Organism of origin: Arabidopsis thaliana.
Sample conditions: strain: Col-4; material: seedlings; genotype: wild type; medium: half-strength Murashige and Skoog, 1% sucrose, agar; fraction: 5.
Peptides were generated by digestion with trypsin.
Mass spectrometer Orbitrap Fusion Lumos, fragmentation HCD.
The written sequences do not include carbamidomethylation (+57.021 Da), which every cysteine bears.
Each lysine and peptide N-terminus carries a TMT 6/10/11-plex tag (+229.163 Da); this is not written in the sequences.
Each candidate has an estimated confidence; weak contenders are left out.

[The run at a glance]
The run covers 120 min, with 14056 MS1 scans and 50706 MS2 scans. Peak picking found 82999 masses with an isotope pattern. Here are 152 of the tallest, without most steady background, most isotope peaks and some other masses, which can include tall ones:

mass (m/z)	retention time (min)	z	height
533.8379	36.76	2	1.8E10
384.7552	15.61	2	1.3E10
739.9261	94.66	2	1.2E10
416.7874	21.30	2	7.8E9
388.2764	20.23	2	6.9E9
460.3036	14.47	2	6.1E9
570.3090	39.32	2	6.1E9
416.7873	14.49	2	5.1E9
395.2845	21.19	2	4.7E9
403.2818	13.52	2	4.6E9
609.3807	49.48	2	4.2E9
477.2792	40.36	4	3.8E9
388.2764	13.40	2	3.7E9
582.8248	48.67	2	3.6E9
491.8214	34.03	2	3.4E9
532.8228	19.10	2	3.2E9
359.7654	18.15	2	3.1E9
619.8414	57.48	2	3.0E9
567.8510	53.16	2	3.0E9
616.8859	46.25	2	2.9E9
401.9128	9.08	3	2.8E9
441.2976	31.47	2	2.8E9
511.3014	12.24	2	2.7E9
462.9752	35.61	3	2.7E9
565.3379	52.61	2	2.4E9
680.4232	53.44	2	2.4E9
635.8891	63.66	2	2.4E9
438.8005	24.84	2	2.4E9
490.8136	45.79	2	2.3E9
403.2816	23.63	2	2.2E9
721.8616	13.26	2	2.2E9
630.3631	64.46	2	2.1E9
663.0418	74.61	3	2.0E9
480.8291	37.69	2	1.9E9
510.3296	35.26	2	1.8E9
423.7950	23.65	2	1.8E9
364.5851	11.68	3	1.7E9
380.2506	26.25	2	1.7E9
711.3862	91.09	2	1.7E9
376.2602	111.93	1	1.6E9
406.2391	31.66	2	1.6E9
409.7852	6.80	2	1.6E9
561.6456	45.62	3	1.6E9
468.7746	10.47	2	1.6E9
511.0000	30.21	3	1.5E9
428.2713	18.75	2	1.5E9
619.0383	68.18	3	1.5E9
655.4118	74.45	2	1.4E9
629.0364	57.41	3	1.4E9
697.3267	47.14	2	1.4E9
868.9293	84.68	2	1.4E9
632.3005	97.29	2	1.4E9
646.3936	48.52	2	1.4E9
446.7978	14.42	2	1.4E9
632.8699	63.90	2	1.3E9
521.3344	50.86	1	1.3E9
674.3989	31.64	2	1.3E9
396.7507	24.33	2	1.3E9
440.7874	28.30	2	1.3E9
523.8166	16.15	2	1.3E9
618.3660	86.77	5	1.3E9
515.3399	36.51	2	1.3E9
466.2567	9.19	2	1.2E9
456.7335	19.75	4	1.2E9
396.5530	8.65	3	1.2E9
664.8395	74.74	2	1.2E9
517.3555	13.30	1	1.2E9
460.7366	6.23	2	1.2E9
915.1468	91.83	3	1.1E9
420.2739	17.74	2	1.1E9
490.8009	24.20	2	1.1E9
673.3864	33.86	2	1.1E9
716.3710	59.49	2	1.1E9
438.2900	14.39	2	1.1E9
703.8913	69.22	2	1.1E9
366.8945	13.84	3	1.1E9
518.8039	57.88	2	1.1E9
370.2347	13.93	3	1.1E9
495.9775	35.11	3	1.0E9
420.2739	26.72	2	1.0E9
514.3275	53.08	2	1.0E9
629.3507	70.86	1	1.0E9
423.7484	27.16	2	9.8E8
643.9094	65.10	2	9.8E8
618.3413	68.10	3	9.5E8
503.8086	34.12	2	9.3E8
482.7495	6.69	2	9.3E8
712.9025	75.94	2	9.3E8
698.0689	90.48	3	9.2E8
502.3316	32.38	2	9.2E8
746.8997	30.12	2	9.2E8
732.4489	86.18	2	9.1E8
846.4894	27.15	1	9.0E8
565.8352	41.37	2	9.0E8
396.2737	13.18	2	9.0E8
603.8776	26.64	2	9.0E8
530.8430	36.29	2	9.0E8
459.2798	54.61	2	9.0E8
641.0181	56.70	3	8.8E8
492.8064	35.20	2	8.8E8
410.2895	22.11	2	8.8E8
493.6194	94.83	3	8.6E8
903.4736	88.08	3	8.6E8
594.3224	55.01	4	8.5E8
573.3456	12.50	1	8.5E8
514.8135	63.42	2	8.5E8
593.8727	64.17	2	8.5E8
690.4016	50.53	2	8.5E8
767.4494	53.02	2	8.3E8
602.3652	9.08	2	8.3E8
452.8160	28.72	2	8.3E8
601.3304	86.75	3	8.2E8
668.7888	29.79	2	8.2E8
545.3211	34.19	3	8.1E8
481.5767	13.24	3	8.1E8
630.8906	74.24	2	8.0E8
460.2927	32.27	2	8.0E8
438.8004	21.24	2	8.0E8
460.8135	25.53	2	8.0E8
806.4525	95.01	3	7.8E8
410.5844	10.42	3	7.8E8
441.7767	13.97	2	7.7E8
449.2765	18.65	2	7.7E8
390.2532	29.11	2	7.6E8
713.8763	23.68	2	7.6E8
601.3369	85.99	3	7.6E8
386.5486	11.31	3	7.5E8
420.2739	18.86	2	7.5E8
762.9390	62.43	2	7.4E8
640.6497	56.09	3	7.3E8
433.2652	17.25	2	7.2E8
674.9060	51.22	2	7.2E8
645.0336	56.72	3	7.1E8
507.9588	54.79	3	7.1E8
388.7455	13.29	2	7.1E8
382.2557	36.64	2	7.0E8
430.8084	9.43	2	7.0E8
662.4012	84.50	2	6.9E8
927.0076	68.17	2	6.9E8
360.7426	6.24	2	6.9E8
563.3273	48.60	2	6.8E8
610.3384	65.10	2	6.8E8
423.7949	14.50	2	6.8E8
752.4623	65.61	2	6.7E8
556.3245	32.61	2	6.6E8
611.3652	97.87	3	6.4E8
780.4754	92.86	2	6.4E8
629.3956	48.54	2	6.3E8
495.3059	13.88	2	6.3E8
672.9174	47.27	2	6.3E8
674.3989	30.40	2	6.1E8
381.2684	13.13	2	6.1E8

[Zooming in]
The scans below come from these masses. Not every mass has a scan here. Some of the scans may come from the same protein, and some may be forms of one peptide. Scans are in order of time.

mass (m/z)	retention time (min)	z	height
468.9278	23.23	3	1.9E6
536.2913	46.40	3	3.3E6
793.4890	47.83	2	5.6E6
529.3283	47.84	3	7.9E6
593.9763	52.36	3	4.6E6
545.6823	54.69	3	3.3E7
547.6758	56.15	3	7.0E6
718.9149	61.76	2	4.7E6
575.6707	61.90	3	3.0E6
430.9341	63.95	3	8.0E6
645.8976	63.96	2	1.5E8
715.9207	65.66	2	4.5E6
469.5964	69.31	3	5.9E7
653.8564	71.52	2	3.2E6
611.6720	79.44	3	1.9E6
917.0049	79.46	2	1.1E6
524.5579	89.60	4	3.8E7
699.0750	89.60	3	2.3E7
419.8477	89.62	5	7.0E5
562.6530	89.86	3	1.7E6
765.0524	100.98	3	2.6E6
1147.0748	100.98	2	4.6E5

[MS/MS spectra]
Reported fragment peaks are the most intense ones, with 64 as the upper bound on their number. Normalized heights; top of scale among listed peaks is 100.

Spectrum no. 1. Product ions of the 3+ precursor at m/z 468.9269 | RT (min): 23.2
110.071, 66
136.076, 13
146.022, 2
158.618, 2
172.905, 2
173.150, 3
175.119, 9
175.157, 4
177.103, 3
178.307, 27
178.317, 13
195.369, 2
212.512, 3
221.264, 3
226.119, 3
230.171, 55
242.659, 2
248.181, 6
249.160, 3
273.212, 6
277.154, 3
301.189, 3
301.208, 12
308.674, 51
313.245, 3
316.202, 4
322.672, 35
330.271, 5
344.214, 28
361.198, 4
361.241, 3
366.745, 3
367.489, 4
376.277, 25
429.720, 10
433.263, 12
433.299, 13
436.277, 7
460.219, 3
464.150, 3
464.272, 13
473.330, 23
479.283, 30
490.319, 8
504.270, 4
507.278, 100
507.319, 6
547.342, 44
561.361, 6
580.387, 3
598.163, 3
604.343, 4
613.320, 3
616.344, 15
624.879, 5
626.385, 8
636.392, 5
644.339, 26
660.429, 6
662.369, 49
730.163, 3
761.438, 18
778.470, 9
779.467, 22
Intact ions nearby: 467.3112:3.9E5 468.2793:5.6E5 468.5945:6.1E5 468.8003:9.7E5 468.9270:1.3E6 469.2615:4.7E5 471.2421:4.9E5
Peak identities:
  376.277 y1
  490.319 y2
  547.342 y3
  662.369 y4
  761.438 y5
  344.214 b1
  507.278 b2
  644.339 b3
  322.672 b3++
  429.720 b5++
  479.283 a2
  616.344 a3
  110.071 imm. H
  136.076 imm. Y
  230.171 intact tag
Top hit: NYHVDGNK
Match probability: 95%
Source protein: Probable sulfate transporter 3.3 (SULTR3;3, Q9SXS2)

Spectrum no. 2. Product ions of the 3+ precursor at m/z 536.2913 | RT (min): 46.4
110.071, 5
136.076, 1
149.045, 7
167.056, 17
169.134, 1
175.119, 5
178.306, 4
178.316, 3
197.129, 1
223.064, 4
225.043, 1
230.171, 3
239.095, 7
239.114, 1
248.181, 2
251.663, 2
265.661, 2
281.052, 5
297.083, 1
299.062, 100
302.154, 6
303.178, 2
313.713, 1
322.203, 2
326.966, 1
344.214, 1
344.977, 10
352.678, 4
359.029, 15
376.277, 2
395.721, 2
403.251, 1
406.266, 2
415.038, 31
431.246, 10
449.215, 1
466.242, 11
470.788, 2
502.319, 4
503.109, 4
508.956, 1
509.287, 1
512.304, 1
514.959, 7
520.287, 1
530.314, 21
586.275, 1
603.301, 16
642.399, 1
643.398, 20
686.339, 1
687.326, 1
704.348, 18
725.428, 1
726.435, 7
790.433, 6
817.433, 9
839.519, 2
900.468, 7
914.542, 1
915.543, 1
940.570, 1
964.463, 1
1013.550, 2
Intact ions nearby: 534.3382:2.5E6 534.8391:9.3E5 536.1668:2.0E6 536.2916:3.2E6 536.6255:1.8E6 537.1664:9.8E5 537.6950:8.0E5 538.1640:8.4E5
Peak identities:
  175.119 y1
  303.178 y2
  466.242 y3
  603.301 y4
  302.154 y4++
  704.348 y5
  352.678 y5++
  817.433 y6
  964.463 y7
  344.214 b1
  431.246 b2
  530.314 b3
  643.398 b4
  790.433 b5
  449.215 y3-NH3
  586.275 y4-NH3
  686.339 y5-H2O
  687.326 y5-NH3
  900.468 y7-CH4SO
  1013.550 y8-CH4SO
  512.304 b3-H2O
  726.435 b5-CH4SO
  839.519 b6-CH4SO
  940.570 b7-CH4SO
  403.251 a2
  502.319 a3
  514.959 precursor-CH4SO+++
  110.071 imm. H
  136.076 imm. Y
  230.171 intact tag
Top hit: NSVLM(ox)ITHYQR
Match probability: 99%
Source protein: ABC transporter I family member 6, chloroplastic (ABCI6, Q9CAF5)

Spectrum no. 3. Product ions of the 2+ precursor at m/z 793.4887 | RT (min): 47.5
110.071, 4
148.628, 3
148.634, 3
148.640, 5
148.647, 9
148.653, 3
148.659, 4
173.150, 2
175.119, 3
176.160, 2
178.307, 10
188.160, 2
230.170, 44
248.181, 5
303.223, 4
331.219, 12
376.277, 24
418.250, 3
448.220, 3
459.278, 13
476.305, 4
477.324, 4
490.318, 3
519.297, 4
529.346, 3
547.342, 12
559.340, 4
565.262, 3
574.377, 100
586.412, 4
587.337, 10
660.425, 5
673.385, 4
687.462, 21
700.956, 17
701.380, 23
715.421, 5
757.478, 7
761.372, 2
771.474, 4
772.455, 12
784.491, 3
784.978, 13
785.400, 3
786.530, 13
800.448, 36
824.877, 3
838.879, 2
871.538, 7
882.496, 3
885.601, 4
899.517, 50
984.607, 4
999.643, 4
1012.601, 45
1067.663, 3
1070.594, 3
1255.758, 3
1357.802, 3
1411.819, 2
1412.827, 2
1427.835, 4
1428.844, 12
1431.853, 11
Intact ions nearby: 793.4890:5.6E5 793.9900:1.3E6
Peak identities:
  376.277 y1
  477.324 y2
  574.377 y3
  687.462 y4
  786.530 y5
  885.601 y6
  999.643 y7
  1255.758 y9
  331.219 b1
  459.278 b2
  587.337 b3
  701.380 b4
  800.448 b5
  899.517 b6
  1012.601 b7
  882.496 b6-NH3
  303.223 a1
  559.340 a3
  673.385 a4
  772.455 a5
  984.607 a7
  784.491 precursor-H2O++
  784.978 precursor-NH3++
  230.170 intact tag
Top hit: TQQNVVIPTK
Match probability: 99%
Source protein: Riboflavin synthase (AT9943_LOCUS7240, A0A7G2E9R5)

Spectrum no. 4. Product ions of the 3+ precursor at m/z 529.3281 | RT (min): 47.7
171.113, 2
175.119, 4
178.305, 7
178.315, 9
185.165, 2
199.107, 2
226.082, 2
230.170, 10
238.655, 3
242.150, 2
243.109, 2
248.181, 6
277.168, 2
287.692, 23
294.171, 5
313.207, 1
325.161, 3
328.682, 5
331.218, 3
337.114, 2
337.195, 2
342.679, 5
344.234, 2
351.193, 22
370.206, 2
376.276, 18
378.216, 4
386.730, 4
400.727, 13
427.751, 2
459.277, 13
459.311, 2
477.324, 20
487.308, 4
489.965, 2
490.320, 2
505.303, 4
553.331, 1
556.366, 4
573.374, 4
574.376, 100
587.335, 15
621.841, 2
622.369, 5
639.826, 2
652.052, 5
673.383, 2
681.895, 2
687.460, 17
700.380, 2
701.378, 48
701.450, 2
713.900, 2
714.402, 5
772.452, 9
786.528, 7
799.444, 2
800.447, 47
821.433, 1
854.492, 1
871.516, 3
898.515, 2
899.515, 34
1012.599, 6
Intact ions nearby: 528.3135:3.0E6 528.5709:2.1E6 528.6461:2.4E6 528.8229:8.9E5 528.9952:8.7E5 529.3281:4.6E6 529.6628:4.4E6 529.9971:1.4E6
The same neutral mass as scan 3, in a different charge state and at about the same time. Shared peaks include scan 3's b5, b6, b7, y1, y2, y3, y4 and y5.
Peak identities:
  376.276 y1
  477.324 y2
  574.376 y3
  287.692 y3++
  687.460 y4
  344.234 y4++
  786.528 y5
  331.218 b1
  459.277 b2
  587.335 b3
  701.378 b4
  800.447 b5
  899.515 b6
  1012.599 b7
  459.311 y2-H2O
  556.366 y3-H2O
  673.383 a4
  772.452 a5
  871.516 a6
  171.113 internal PT-CO
  199.107 internal PT
  243.109 internal QN
  230.170 intact tag
Top hit: TQQNVVIPTK
Match probability: 99%
Source protein: Riboflavin synthase (AT9943_LOCUS7240, A0A7G2E9R5)

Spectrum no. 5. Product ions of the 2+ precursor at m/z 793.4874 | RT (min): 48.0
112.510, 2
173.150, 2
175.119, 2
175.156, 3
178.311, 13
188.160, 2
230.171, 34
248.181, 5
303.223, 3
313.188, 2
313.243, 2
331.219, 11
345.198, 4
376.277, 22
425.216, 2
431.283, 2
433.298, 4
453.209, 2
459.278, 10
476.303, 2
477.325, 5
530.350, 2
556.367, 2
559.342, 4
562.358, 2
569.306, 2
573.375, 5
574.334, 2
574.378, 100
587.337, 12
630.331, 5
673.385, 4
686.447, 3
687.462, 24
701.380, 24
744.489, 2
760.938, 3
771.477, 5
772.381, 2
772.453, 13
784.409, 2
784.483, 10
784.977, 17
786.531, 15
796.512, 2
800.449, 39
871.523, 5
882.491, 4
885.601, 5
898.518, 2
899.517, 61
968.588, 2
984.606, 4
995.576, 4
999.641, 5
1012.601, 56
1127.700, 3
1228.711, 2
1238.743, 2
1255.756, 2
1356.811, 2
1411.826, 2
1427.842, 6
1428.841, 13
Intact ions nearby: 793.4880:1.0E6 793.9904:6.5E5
Same neutral mass as scan 4, at another charge and at about the same time. Recurring here: scan 4's b5, b6, b7, y1, y2, y3, y4 and y5.
Peak identities:
  376.277 y1
  477.325 y2
  574.378 y3
  687.462 y4
  786.531 y5
  885.601 y6
  999.641 y7
  1127.700 y8
  1255.756 y9
  331.219 b1
  459.278 b2
  587.337 b3
  701.380 b4
  800.449 b5
  899.517 b6
  1012.601 b7
  556.367 y3-H2O
  1238.743 y9-NH3
  882.491 b6-NH3
  995.576 b7-NH3
  303.223 a1
  431.283 a2
  559.342 a3
  673.385 a4
  772.453 a5
  871.523 a6
  984.606 a7
  784.483 precursor-H2O++
  784.977 precursor-NH3++
  313.188 internal NVV
  230.171 intact tag
Top hit: TQQNVVIPTK
Match probability: 99%
Source protein: Riboflavin synthase (AT9943_LOCUS7240, A0A7G2E9R5)

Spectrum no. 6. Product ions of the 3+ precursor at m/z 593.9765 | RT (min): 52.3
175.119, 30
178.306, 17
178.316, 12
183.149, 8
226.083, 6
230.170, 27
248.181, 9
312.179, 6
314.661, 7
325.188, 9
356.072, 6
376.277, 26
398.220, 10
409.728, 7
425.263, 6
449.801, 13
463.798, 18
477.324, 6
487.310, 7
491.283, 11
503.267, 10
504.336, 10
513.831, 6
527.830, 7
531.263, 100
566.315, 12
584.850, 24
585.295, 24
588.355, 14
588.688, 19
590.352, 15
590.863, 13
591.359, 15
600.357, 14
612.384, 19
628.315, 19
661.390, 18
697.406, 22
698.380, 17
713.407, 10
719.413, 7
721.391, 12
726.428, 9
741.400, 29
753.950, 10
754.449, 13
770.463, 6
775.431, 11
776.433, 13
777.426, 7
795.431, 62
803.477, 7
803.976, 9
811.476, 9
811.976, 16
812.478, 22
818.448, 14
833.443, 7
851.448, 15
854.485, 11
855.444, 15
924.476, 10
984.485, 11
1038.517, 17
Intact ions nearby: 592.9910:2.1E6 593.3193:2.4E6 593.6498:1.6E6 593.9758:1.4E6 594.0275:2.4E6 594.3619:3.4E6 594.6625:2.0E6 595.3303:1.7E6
Peak identities:
  175.119 y1
  312.179 y2
  425.263 y3
  585.295 y4
  698.380 y5
  795.431 y6
  398.220 y6++
  924.476 y7
  1038.517 y8
  531.263 b3
  628.315 b4
  741.400 b5
  855.444 b6
  984.485 b7
  503.267 a3
  713.407 a5
  325.188 internal PLN
  230.170 intact tag
Top hit: DGEPLNEPLCLHR isolated at M+1
Match probability: 99%
Source protein: FHA domain-containing protein DDL (DDL, Q8W4D8)

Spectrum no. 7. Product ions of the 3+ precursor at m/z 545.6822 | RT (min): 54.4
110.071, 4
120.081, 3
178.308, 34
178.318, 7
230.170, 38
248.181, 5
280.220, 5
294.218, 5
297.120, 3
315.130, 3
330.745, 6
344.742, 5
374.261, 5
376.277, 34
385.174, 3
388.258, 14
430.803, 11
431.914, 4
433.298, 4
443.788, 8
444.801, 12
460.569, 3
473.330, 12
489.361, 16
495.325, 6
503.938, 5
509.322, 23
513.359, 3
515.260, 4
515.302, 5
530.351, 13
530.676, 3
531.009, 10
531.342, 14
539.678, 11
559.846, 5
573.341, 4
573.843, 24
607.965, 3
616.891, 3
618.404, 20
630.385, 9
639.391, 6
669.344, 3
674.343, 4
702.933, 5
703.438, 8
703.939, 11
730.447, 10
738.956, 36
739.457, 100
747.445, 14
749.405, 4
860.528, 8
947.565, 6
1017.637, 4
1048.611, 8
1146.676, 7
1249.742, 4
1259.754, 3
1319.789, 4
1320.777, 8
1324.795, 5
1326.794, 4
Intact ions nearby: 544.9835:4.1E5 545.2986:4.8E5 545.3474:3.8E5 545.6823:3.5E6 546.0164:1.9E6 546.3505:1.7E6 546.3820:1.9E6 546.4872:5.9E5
Peak identities:
  376.277 y1
  489.361 y2
  618.404 y3
  747.445 y4
  860.528 y5
  947.565 y6
  1048.611 y7
  294.218 b1++
  344.742 b2++
  388.258 b3++
  444.801 b4++
  1017.637 b5
  509.322 b5++
  1146.676 b6
  573.843 b6++
  1259.754 b7
  630.385 b7++
  539.678 precursor-H2O+++
  230.170 intact tag
Top hit: KTSLEELK
Match probability: 50%
Competing matches: KTSIEEIK (prob. 50%)
The I/L forms fit the peaks equally well.
Source protein: Riboflavin synthase (AT9943_LOCUS7240, A0A7G2E9R5)

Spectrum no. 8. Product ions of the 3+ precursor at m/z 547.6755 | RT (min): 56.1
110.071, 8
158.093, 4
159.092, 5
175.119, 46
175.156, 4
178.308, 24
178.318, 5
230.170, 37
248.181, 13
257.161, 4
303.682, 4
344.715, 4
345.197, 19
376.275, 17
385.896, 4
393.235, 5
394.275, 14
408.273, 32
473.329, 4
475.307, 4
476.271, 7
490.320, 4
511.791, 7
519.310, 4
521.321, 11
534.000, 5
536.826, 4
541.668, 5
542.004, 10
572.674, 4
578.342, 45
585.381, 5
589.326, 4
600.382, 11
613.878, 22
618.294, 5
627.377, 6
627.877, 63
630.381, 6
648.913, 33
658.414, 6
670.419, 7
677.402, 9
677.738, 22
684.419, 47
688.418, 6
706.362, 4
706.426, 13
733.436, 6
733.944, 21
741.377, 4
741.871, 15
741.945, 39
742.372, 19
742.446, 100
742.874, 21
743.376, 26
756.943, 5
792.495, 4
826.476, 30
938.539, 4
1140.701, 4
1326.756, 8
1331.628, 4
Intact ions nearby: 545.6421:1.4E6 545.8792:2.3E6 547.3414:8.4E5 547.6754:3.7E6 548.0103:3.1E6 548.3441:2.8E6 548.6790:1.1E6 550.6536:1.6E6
Peak identities:
  175.119 y1
  600.382 y5
  826.476 y7
  648.913 y9++
  345.197 b1
  408.273 b3++
  521.321 b5++
  578.342 b6++
  627.877 b7++
  684.419 b8++
  158.093 y1-NH3
  257.161 y2-NH3
  541.668 precursor-H2O+++
  542.004 precursor-NH3+++
  230.170 intact tag
Top hit: DLKPENVLVR
Match probability: 99%
Source protein: Serine/threonine-protein kinase RHS3 (RHS3, F4I4F2) (or a close relative)

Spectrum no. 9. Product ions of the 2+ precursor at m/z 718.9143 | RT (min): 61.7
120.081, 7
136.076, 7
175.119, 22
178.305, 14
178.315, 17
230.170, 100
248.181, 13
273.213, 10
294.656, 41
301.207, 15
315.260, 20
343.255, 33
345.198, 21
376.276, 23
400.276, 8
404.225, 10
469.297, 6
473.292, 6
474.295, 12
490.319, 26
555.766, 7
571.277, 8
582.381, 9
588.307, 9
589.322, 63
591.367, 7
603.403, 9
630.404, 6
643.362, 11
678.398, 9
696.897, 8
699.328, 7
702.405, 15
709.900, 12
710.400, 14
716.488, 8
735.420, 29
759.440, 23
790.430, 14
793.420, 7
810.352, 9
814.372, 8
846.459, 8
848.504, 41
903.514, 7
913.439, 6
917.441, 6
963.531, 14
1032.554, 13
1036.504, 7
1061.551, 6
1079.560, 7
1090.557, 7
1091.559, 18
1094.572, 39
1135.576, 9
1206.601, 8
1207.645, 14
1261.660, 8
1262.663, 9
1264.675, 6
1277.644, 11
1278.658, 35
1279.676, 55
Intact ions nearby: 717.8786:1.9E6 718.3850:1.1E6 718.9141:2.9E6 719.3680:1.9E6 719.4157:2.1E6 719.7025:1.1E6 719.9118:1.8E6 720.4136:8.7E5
Peak identities:
  376.276 y1
  490.319 y2
  591.367 y3
  678.398 y4
  735.420 y5
  848.504 y6
  963.531 y7
  1094.572 y8
  343.255 b1
  474.295 b2
  589.322 b3
  702.405 b4
  846.459 b6
  1061.551 b8
  473.292 y2-NH3
  315.260 a1
  710.400 precursor-NH3++
  230.170 intact tag
Top hit: IMDLGSTNK
Match probability: 99%
Source protein: FHA domain-containing protein DDL (DDL, Q8W4D8)

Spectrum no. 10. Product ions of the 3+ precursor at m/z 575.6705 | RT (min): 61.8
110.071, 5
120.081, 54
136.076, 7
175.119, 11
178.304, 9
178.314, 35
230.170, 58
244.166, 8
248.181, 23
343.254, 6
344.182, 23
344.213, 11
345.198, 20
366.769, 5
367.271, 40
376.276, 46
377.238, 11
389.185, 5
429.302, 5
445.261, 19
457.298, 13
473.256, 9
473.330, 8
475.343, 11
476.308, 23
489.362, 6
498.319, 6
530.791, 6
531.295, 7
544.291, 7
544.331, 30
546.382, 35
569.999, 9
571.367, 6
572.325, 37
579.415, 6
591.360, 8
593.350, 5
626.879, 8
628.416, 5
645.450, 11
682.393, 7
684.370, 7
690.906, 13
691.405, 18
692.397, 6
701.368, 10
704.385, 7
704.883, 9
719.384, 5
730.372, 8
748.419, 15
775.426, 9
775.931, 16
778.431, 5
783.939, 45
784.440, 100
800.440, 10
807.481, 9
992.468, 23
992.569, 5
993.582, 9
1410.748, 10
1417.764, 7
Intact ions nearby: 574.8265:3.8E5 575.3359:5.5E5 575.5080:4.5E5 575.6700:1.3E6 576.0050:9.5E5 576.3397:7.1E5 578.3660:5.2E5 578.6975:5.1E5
Peak identities:
  376.276 y1
  367.271 y2++
  498.319 y4++
  591.360 y5++
  626.879 y6++
  690.906 y7++
  345.198 b1
  473.256 b2
  544.291 b3
  730.372 b4
  992.468 b6
  682.393 y7-NH3++
  445.261 a2
  569.999 precursor-NH3+++
  120.081 imm. F
  230.170 intact tag
  691.405 y7++ 13C
Top hit: DQAWFDKK
Match probability: 99%
Source protein: Thioredoxin superfamily protein (At5g14240, Q9LYA5)

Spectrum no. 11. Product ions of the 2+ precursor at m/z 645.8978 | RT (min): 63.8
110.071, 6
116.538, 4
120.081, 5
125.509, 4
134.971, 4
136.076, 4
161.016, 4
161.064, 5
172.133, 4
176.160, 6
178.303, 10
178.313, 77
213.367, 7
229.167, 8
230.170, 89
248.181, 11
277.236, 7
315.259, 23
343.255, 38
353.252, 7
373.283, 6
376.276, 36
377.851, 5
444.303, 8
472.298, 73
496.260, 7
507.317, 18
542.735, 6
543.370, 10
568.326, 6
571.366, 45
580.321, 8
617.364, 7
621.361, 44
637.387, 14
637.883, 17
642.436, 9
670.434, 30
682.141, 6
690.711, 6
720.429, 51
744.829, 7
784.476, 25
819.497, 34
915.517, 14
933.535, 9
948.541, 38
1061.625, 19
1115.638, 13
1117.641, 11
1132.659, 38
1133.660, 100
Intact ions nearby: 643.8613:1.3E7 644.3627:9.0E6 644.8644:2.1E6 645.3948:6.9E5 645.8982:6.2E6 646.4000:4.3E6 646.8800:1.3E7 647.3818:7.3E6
Peak identities:
  376.276 y1
  507.317 y2
  621.361 y3
  720.429 y4
  819.497 y5
  948.541 y6
  343.255 b1
  472.298 b2
  571.366 b3
  670.434 b4
  784.476 b5
  915.517 b6
  315.259 a1
  444.303 a2
  543.370 a3
  642.436 a4
  637.387 precursor-NH3++
  230.170 intact tag
  637.883 precursor-NH3++ 13C
Top hit: LEVVNMK
Match probability: 99%
Source protein: ABC transporter I family member 6, chloroplastic (ABCI6, Q9CAF5)

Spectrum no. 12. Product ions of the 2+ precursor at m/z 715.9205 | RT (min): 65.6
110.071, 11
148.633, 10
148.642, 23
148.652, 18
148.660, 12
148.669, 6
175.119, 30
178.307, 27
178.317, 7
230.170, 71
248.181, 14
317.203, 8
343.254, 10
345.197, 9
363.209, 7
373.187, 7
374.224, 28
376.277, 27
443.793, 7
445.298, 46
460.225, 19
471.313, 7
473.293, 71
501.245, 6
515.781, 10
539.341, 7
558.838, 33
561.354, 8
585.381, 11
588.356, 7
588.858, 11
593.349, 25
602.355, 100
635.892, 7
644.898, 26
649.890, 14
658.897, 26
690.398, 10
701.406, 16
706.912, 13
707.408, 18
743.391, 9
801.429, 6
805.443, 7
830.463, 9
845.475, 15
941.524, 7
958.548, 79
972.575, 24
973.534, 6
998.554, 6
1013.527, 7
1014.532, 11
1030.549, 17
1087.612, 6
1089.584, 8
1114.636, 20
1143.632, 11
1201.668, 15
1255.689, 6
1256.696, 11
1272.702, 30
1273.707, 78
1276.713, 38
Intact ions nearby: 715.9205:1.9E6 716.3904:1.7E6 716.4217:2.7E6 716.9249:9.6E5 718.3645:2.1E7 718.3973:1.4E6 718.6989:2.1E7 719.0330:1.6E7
Peak identities:
  175.119 y1
  958.548 y8
  1114.636 y10
  317.203 b1
  374.224 b2
  473.293 b3
  845.475 b6
  973.534 b7
  1030.549 b8
  1143.632 b9
  941.524 y8-NH3
  1013.527 b8-NH3
  445.298 a3
  706.912 precursor-H2O++
  707.408 precursor-NH3++
  373.187 internal PFQ
  501.245 internal PFQQ
  230.170 intact tag
Top hit: SGVPFQQGLIR
Match probability: 99%
Source protein: Amidophosphoribosyltransferase 1, chloroplastic (ASE1, Q9SI61)
Likely co-fragmented peptide: IGATEPSELSIQENAK [z=3] - y1 376.277, b3 471.313, y3 561.354, y4 690.398, b5 701.406, b8 1014.532

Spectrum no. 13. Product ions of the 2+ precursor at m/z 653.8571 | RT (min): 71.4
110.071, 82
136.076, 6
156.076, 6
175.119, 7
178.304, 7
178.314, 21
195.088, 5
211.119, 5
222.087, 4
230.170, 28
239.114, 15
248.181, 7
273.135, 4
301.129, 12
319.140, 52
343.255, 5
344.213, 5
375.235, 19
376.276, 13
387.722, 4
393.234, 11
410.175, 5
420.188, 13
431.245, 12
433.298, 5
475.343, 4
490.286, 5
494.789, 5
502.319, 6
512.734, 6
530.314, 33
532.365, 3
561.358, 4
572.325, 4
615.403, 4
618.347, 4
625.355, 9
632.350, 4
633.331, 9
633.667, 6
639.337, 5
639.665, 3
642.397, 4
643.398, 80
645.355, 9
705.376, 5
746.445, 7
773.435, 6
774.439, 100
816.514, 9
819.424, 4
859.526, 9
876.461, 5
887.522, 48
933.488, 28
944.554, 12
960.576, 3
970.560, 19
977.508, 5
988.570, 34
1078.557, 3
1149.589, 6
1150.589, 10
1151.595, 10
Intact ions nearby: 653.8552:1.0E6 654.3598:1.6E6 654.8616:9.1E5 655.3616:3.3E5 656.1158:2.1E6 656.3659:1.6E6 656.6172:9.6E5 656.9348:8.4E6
Relative to scan 2, the neutral mass is about 300.15 Da lighter. Recurring here: scan 2's b1, b2, b3 and b4.
Peak identities:
  319.140 y2
  420.188 y3
  876.461 y7
  344.213 b1
  431.245 b2
  530.314 b3
  643.398 b4
  774.439 b5
  887.522 b6
  988.570 b7
  301.129 y2-H2O
  970.560 b7-H2O
  502.319 a3
  615.403 a4
  746.445 a5
  859.526 a6
  960.576 a7
  211.119 internal TH-CO
  239.114 internal TH
  110.071 imm. H
  136.076 imm. Y
  230.170 intact tag
Top hit: NSVLMITHY
Match probability: 99%
Source protein: ABC transporter I family member 6, chloroplastic (ABCI6, Q9CAF5)

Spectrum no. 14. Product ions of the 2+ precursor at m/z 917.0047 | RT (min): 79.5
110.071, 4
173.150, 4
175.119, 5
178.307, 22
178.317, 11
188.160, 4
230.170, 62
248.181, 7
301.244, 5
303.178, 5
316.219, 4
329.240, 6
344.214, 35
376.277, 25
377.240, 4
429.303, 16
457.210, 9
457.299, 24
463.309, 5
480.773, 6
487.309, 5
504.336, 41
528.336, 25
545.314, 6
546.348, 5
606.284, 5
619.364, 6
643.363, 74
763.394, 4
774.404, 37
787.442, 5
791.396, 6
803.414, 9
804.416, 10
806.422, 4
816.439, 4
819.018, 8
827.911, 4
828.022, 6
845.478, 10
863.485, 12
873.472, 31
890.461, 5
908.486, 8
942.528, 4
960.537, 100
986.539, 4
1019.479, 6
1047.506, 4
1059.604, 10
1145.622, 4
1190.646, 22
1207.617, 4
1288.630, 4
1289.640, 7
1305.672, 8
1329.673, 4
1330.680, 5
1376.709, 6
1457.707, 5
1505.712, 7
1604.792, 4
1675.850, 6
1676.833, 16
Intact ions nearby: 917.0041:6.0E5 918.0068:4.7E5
Peak identities:
  376.277 y1
  504.336 y2
  619.364 y3
  863.485 y5
  960.537 y6
  480.773 y6++
  1059.604 y7
  1190.646 y8
  1305.672 y9
  1376.709 y10
  344.214 b1
  457.299 b2
  528.336 b3
  643.363 b4
  774.404 b5
  873.472 b6
  1329.673 b10
  487.309 y2-NH3
  845.478 y5-H2O
  942.528 y6-H2O
  316.219 a1
  429.303 a2
  908.486 precursor-NH3++
  457.210 internal PPFD
  230.170 intact tag
  1330.680 b10 13C
Top hit: NIAN(deam)MVPPFDQK
Match probability: 99%
Source protein: Beta carbonic anhydrase 4 (BCA4, Q94CE4)

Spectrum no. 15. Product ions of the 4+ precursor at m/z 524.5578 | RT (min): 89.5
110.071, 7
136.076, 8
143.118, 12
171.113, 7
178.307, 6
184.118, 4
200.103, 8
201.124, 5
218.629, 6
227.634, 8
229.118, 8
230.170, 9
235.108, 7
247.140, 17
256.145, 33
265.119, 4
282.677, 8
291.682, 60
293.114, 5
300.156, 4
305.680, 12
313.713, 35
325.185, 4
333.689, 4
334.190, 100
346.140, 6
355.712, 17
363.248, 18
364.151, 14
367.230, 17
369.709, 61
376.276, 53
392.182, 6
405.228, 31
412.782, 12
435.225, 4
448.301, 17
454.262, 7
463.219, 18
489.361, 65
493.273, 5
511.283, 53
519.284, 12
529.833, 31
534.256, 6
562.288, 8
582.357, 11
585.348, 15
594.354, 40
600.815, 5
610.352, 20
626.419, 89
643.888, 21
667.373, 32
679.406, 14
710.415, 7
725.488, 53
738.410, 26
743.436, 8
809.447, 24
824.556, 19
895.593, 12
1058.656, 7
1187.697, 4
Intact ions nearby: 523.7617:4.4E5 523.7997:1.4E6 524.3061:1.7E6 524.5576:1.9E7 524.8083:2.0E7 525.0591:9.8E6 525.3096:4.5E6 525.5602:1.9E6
Peak identities:
  376.276 y1
  489.361 y2
  626.419 y3
  313.713 y3++
  725.488 y4
  363.248 y4++
  824.556 y5
  412.782 y5++
  895.593 y6
  448.301 y6++
  1058.656 y7
  529.833 y7++
  1187.697 y8
  594.354 y8++
  643.888 y9++
  679.406 y10++
  743.436 y12++
  367.230 b1
  184.118 b1++
  454.262 b2
  227.634 b2++
  511.283 b3
  256.145 b3++
  610.352 b4
  305.680 b4++
  667.373 b5
  334.190 b5++
  738.410 b6
  369.709 b6++
  809.447 b7
  405.228 b7++
  519.284 b9++
  600.815 b10++
  585.348 y8-H2O++
  218.629 b2-H2O++
  493.273 b3-H2O
  247.140 b3-H2O++
  325.185 b5-H2O++
  582.357 a4
  710.415 a6
  143.118 internal AV-CO
  171.113 internal AV
  200.103 internal GAA
  201.124 internal VE-CO
  229.118 internal VE
  235.108 internal YA
  265.119 internal EY-CO
  293.114 internal EY
  300.156 internal AVE
  346.140 internal EYA-H2O
  364.151 internal EYA
  392.182 internal VEY
  463.219 internal AVEY
  110.071 imm. H
  136.076 imm. Y
  230.170 intact tag
Top hit: HSGVGAAVEYAVVHLK
Match probability: 99%
Source protein: Beta carbonic anhydrase 4 (BCA4, Q94CE4)

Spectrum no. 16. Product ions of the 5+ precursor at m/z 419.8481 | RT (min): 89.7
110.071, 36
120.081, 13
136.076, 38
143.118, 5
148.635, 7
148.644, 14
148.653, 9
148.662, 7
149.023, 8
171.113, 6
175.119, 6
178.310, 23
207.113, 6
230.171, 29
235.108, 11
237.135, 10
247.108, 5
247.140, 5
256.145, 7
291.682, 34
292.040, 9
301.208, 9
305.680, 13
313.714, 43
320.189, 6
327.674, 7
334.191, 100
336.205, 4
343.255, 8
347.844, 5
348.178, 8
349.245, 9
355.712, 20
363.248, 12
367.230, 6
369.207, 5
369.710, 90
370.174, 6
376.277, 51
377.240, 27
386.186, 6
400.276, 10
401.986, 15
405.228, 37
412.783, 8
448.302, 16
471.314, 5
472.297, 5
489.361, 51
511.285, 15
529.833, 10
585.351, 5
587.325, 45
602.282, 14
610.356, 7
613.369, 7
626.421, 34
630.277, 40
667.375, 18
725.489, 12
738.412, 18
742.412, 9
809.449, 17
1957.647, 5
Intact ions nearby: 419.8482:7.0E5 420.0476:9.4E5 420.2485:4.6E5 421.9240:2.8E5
Same neutral mass as scan 15, at another charge and at about the same time. The peaks in common include scan 15's y2, y3, y3++, y4, y4++, y5++, y6++ and y7++.
Peak identities:
  376.277 y1
  489.361 y2
  626.421 y3
  313.714 y3++
  725.489 y4
  363.248 y4++
  412.783 y5++
  448.302 y6++
  529.833 y7++
  367.230 b1
  511.285 b3
  256.145 b3++
  610.356 b4
  305.680 b4++
  667.375 b5
  334.191 b5++
  738.412 b6
  369.710 b6++
  809.449 b7
  405.228 b7++
  585.351 y8-H2O++
  247.140 b3-H2O++
  143.118 internal AV-CO
  171.113 internal AV
  207.113 internal YA-CO
  235.108 internal YA
  237.135 internal VH
  336.205 internal VVH
  110.071 imm. H
  136.076 imm. Y
  230.171 intact tag
Top hit: HSGVGAAVEYAVVHLK
Match probability: 99%
Source protein: Beta carbonic anhydrase 4 (BCA4, Q94CE4)

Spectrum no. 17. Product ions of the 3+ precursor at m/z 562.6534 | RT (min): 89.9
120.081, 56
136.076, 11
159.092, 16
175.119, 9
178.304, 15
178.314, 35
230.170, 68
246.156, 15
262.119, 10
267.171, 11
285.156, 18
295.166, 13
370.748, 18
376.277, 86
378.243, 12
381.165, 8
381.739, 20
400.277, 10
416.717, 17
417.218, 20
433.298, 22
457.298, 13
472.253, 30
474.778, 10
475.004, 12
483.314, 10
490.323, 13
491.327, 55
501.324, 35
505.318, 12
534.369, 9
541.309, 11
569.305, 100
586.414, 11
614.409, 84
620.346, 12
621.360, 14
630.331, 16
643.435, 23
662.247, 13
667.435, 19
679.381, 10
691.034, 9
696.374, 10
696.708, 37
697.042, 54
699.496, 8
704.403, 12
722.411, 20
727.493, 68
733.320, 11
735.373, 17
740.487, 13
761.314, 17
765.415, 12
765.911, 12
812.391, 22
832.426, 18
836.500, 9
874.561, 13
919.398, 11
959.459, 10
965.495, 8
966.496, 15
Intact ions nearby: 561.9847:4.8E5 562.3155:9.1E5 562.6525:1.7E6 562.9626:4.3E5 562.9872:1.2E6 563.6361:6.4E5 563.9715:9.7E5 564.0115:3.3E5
Peak identities:
  175.119 y1
  246.156 y2
  472.253 y4
  569.305 y5
  285.156 y5++
  812.391 y7
  959.459 y8
  400.277 b2
  501.324 b3
  614.409 b4
  727.493 b5
  874.561 b6
  483.314 b3-H2O
  586.414 a4
  699.496 a5
  120.081 imm. F
  230.170 intact tag
Top hit: GITLLFNEPPEAR
Match probability: 99%
Source protein: FHA domain-containing protein DDL (DDL, Q8W4D8)

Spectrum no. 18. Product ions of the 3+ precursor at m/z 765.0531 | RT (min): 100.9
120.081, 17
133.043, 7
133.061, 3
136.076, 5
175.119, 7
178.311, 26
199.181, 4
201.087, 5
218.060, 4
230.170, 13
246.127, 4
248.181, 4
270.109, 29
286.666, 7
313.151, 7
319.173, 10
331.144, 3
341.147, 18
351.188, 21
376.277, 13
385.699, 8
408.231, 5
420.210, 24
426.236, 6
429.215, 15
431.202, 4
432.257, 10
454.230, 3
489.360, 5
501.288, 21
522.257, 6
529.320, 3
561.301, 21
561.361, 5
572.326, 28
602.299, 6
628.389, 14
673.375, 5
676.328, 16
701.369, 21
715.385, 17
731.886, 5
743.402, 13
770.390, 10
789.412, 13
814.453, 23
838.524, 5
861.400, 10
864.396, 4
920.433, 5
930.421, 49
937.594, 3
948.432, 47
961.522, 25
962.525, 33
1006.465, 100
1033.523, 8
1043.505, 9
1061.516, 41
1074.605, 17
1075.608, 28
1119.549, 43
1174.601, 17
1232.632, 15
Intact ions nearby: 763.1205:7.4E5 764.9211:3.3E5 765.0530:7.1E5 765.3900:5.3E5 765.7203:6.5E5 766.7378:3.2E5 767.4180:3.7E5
Peak identities:
  175.119 y1
  319.173 y3
  432.257 y4
  561.301 y5
  676.328 y6
  789.412 y7
  1006.465 y9
  1119.549 y10
  1232.632 y11
  501.288 b3
  572.326 b4
  701.369 b5
  861.400 b6
  948.432 b7
  1061.516 b8
  1174.601 b9
  930.421 b7-H2O
  1043.505 b8-H2O
  673.375 a5
  920.433 a7
  1033.523 a8
  201.087 internal AE
  218.060 internal GC
  331.144 internal LGC
  133.043 imm. C(cam)
  230.170 intact tag
Top hit: DGVAECSLLLGCLDELGSR
Match probability: 99%
Source protein: Thioredoxin superfamily protein (At5g14240, Q9LYA5)

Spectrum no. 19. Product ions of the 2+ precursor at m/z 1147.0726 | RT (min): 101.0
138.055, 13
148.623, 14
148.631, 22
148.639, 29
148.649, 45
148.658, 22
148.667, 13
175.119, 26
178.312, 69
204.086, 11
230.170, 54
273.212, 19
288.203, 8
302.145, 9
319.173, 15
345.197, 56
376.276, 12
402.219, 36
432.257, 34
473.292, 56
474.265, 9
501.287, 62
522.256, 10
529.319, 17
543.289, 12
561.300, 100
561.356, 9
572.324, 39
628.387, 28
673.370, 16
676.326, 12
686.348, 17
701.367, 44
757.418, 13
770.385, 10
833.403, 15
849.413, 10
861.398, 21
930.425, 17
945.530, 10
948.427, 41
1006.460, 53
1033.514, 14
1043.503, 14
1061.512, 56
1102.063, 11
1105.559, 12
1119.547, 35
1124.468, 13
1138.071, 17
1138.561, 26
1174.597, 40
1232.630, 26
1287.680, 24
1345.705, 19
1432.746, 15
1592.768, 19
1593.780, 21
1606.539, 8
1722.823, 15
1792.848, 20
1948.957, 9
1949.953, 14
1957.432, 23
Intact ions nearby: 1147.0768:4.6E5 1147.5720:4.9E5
The same neutral mass as scan 18, in a different charge state and at about the same time. The peaks in common include that scan's y1, y3, y4, y5, y6, y9, y10 and y11.
Peak identities:
  175.119 y1
  319.173 y3
  432.257 y4
  561.300 y5
  676.326 y6
  1006.460 y9
  1119.547 y10
  1232.630 y11
  1345.705 y12
  1432.746 y13
  1592.768 y14
  1792.848 y16
  1948.957 y18
  345.197 b1
  402.219 b2
  501.287 b3
  572.324 b4
  701.367 b5
  861.398 b6
  948.427 b7
  1061.512 b8
  1174.597 b9
  1287.680 b10
  302.145 y3-NH3
  543.289 y5-H2O
  930.425 b7-H2O
  1043.503 b8-H2O
  473.292 a3
  673.370 a5
  833.403 a6
  1033.514 a8
  1138.071 precursor-H2O++
  1138.561 precursor-NH3++
  230.170 intact tag
  1593.780 y14 13C
  1949.953 y18 13C
Top hit: DGVAECSLLLGCLDELGSR
Match probability: 99%
Source protein: Thioredoxin superfamily protein (At5g14240, Q9LYA5)

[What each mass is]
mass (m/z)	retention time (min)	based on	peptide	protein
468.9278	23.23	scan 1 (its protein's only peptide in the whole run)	NYHVDGNK	SULTR3;3 (rests on one peptide)
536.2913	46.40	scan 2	NSVLM(ox)ITHYQR	ABCI6
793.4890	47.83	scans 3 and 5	TQQNVVIPTK	Riboflavin synthase (A0A7G2E9R5)
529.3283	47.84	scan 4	TQQNVVIPTK	Riboflavin synthase (A0A7G2E9R5)
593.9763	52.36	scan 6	DGEPLNEPLCLHR isolated at M+1	DDL
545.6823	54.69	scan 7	KTSLEELK (I or L uncertain)	Riboflavin synthase (A0A7G2E9R5)
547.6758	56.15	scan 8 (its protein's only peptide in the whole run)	DLKPENVLVR	RHS3 (or a close relative) (rests on one peptide)
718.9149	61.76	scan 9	IMDLGSTNK	DDL
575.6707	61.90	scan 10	DQAWFDKK	Thioredoxin superfamily protein (Q9LYA5)
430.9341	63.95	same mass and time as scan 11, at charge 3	LEVVNMK	ABCI6
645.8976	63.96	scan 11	LEVVNMK	ABCI6
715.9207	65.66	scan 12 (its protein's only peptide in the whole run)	SGVPFQQGLIR	ASE1 (rests on one peptide)
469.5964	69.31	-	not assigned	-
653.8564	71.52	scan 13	NSVLMITHY	ABCI6
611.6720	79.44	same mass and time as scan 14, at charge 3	NIAN(deam)MVPPFDQK	BCA4
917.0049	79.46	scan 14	NIAN(deam)MVPPFDQK	BCA4
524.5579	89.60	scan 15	HSGVGAAVEYAVVHLK	BCA4
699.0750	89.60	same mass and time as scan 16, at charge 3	HSGVGAAVEYAVVHLK	BCA4
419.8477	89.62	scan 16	HSGVGAAVEYAVVHLK	BCA4
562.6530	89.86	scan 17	GITLLFNEPPEAR	DDL
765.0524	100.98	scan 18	DGVAECSLLLGCLDELGSR	Thioredoxin superfamily protein (Q9LYA5)
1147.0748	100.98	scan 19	DGVAECSLLLGCLDELGSR	Thioredoxin superfamily protein (Q9LYA5)

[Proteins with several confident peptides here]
- Scans 2, 11 and 13: 3 peptides of ABC transporter I family member 6, chloroplastic (ABCI6, Q9CAF5). These scans cover residues 220-226 and 288-298 of its 338 residues.
- Scans 3, 4, 5 and 7: 2 peptides of Riboflavin synthase (AT9943_LOCUS7240, A0A7G2E9R5). These scans cover residues 539-546 and 635-644 of its 677 residues.
- Scans 6, 9 and 17: 3 peptides of FHA domain-containing protein DDL (DDL, Q8W4D8). These scans cover residues 178-190, 203-215 and 266-274 of its 314 residues.
- Scans 10, 18 and 19: 2 peptides of Thioredoxin superfamily protein (At5g14240, Q9LYA5). These scans cover residues 52-59 and 130-148 of its 256 residues.
- Scans 14, 15 and 16: 2 peptides of Beta carbonic anhydrase 4 (BCA4, Q94CE4). These scans cover residues 132-143 and 145-160 of its 280 residues.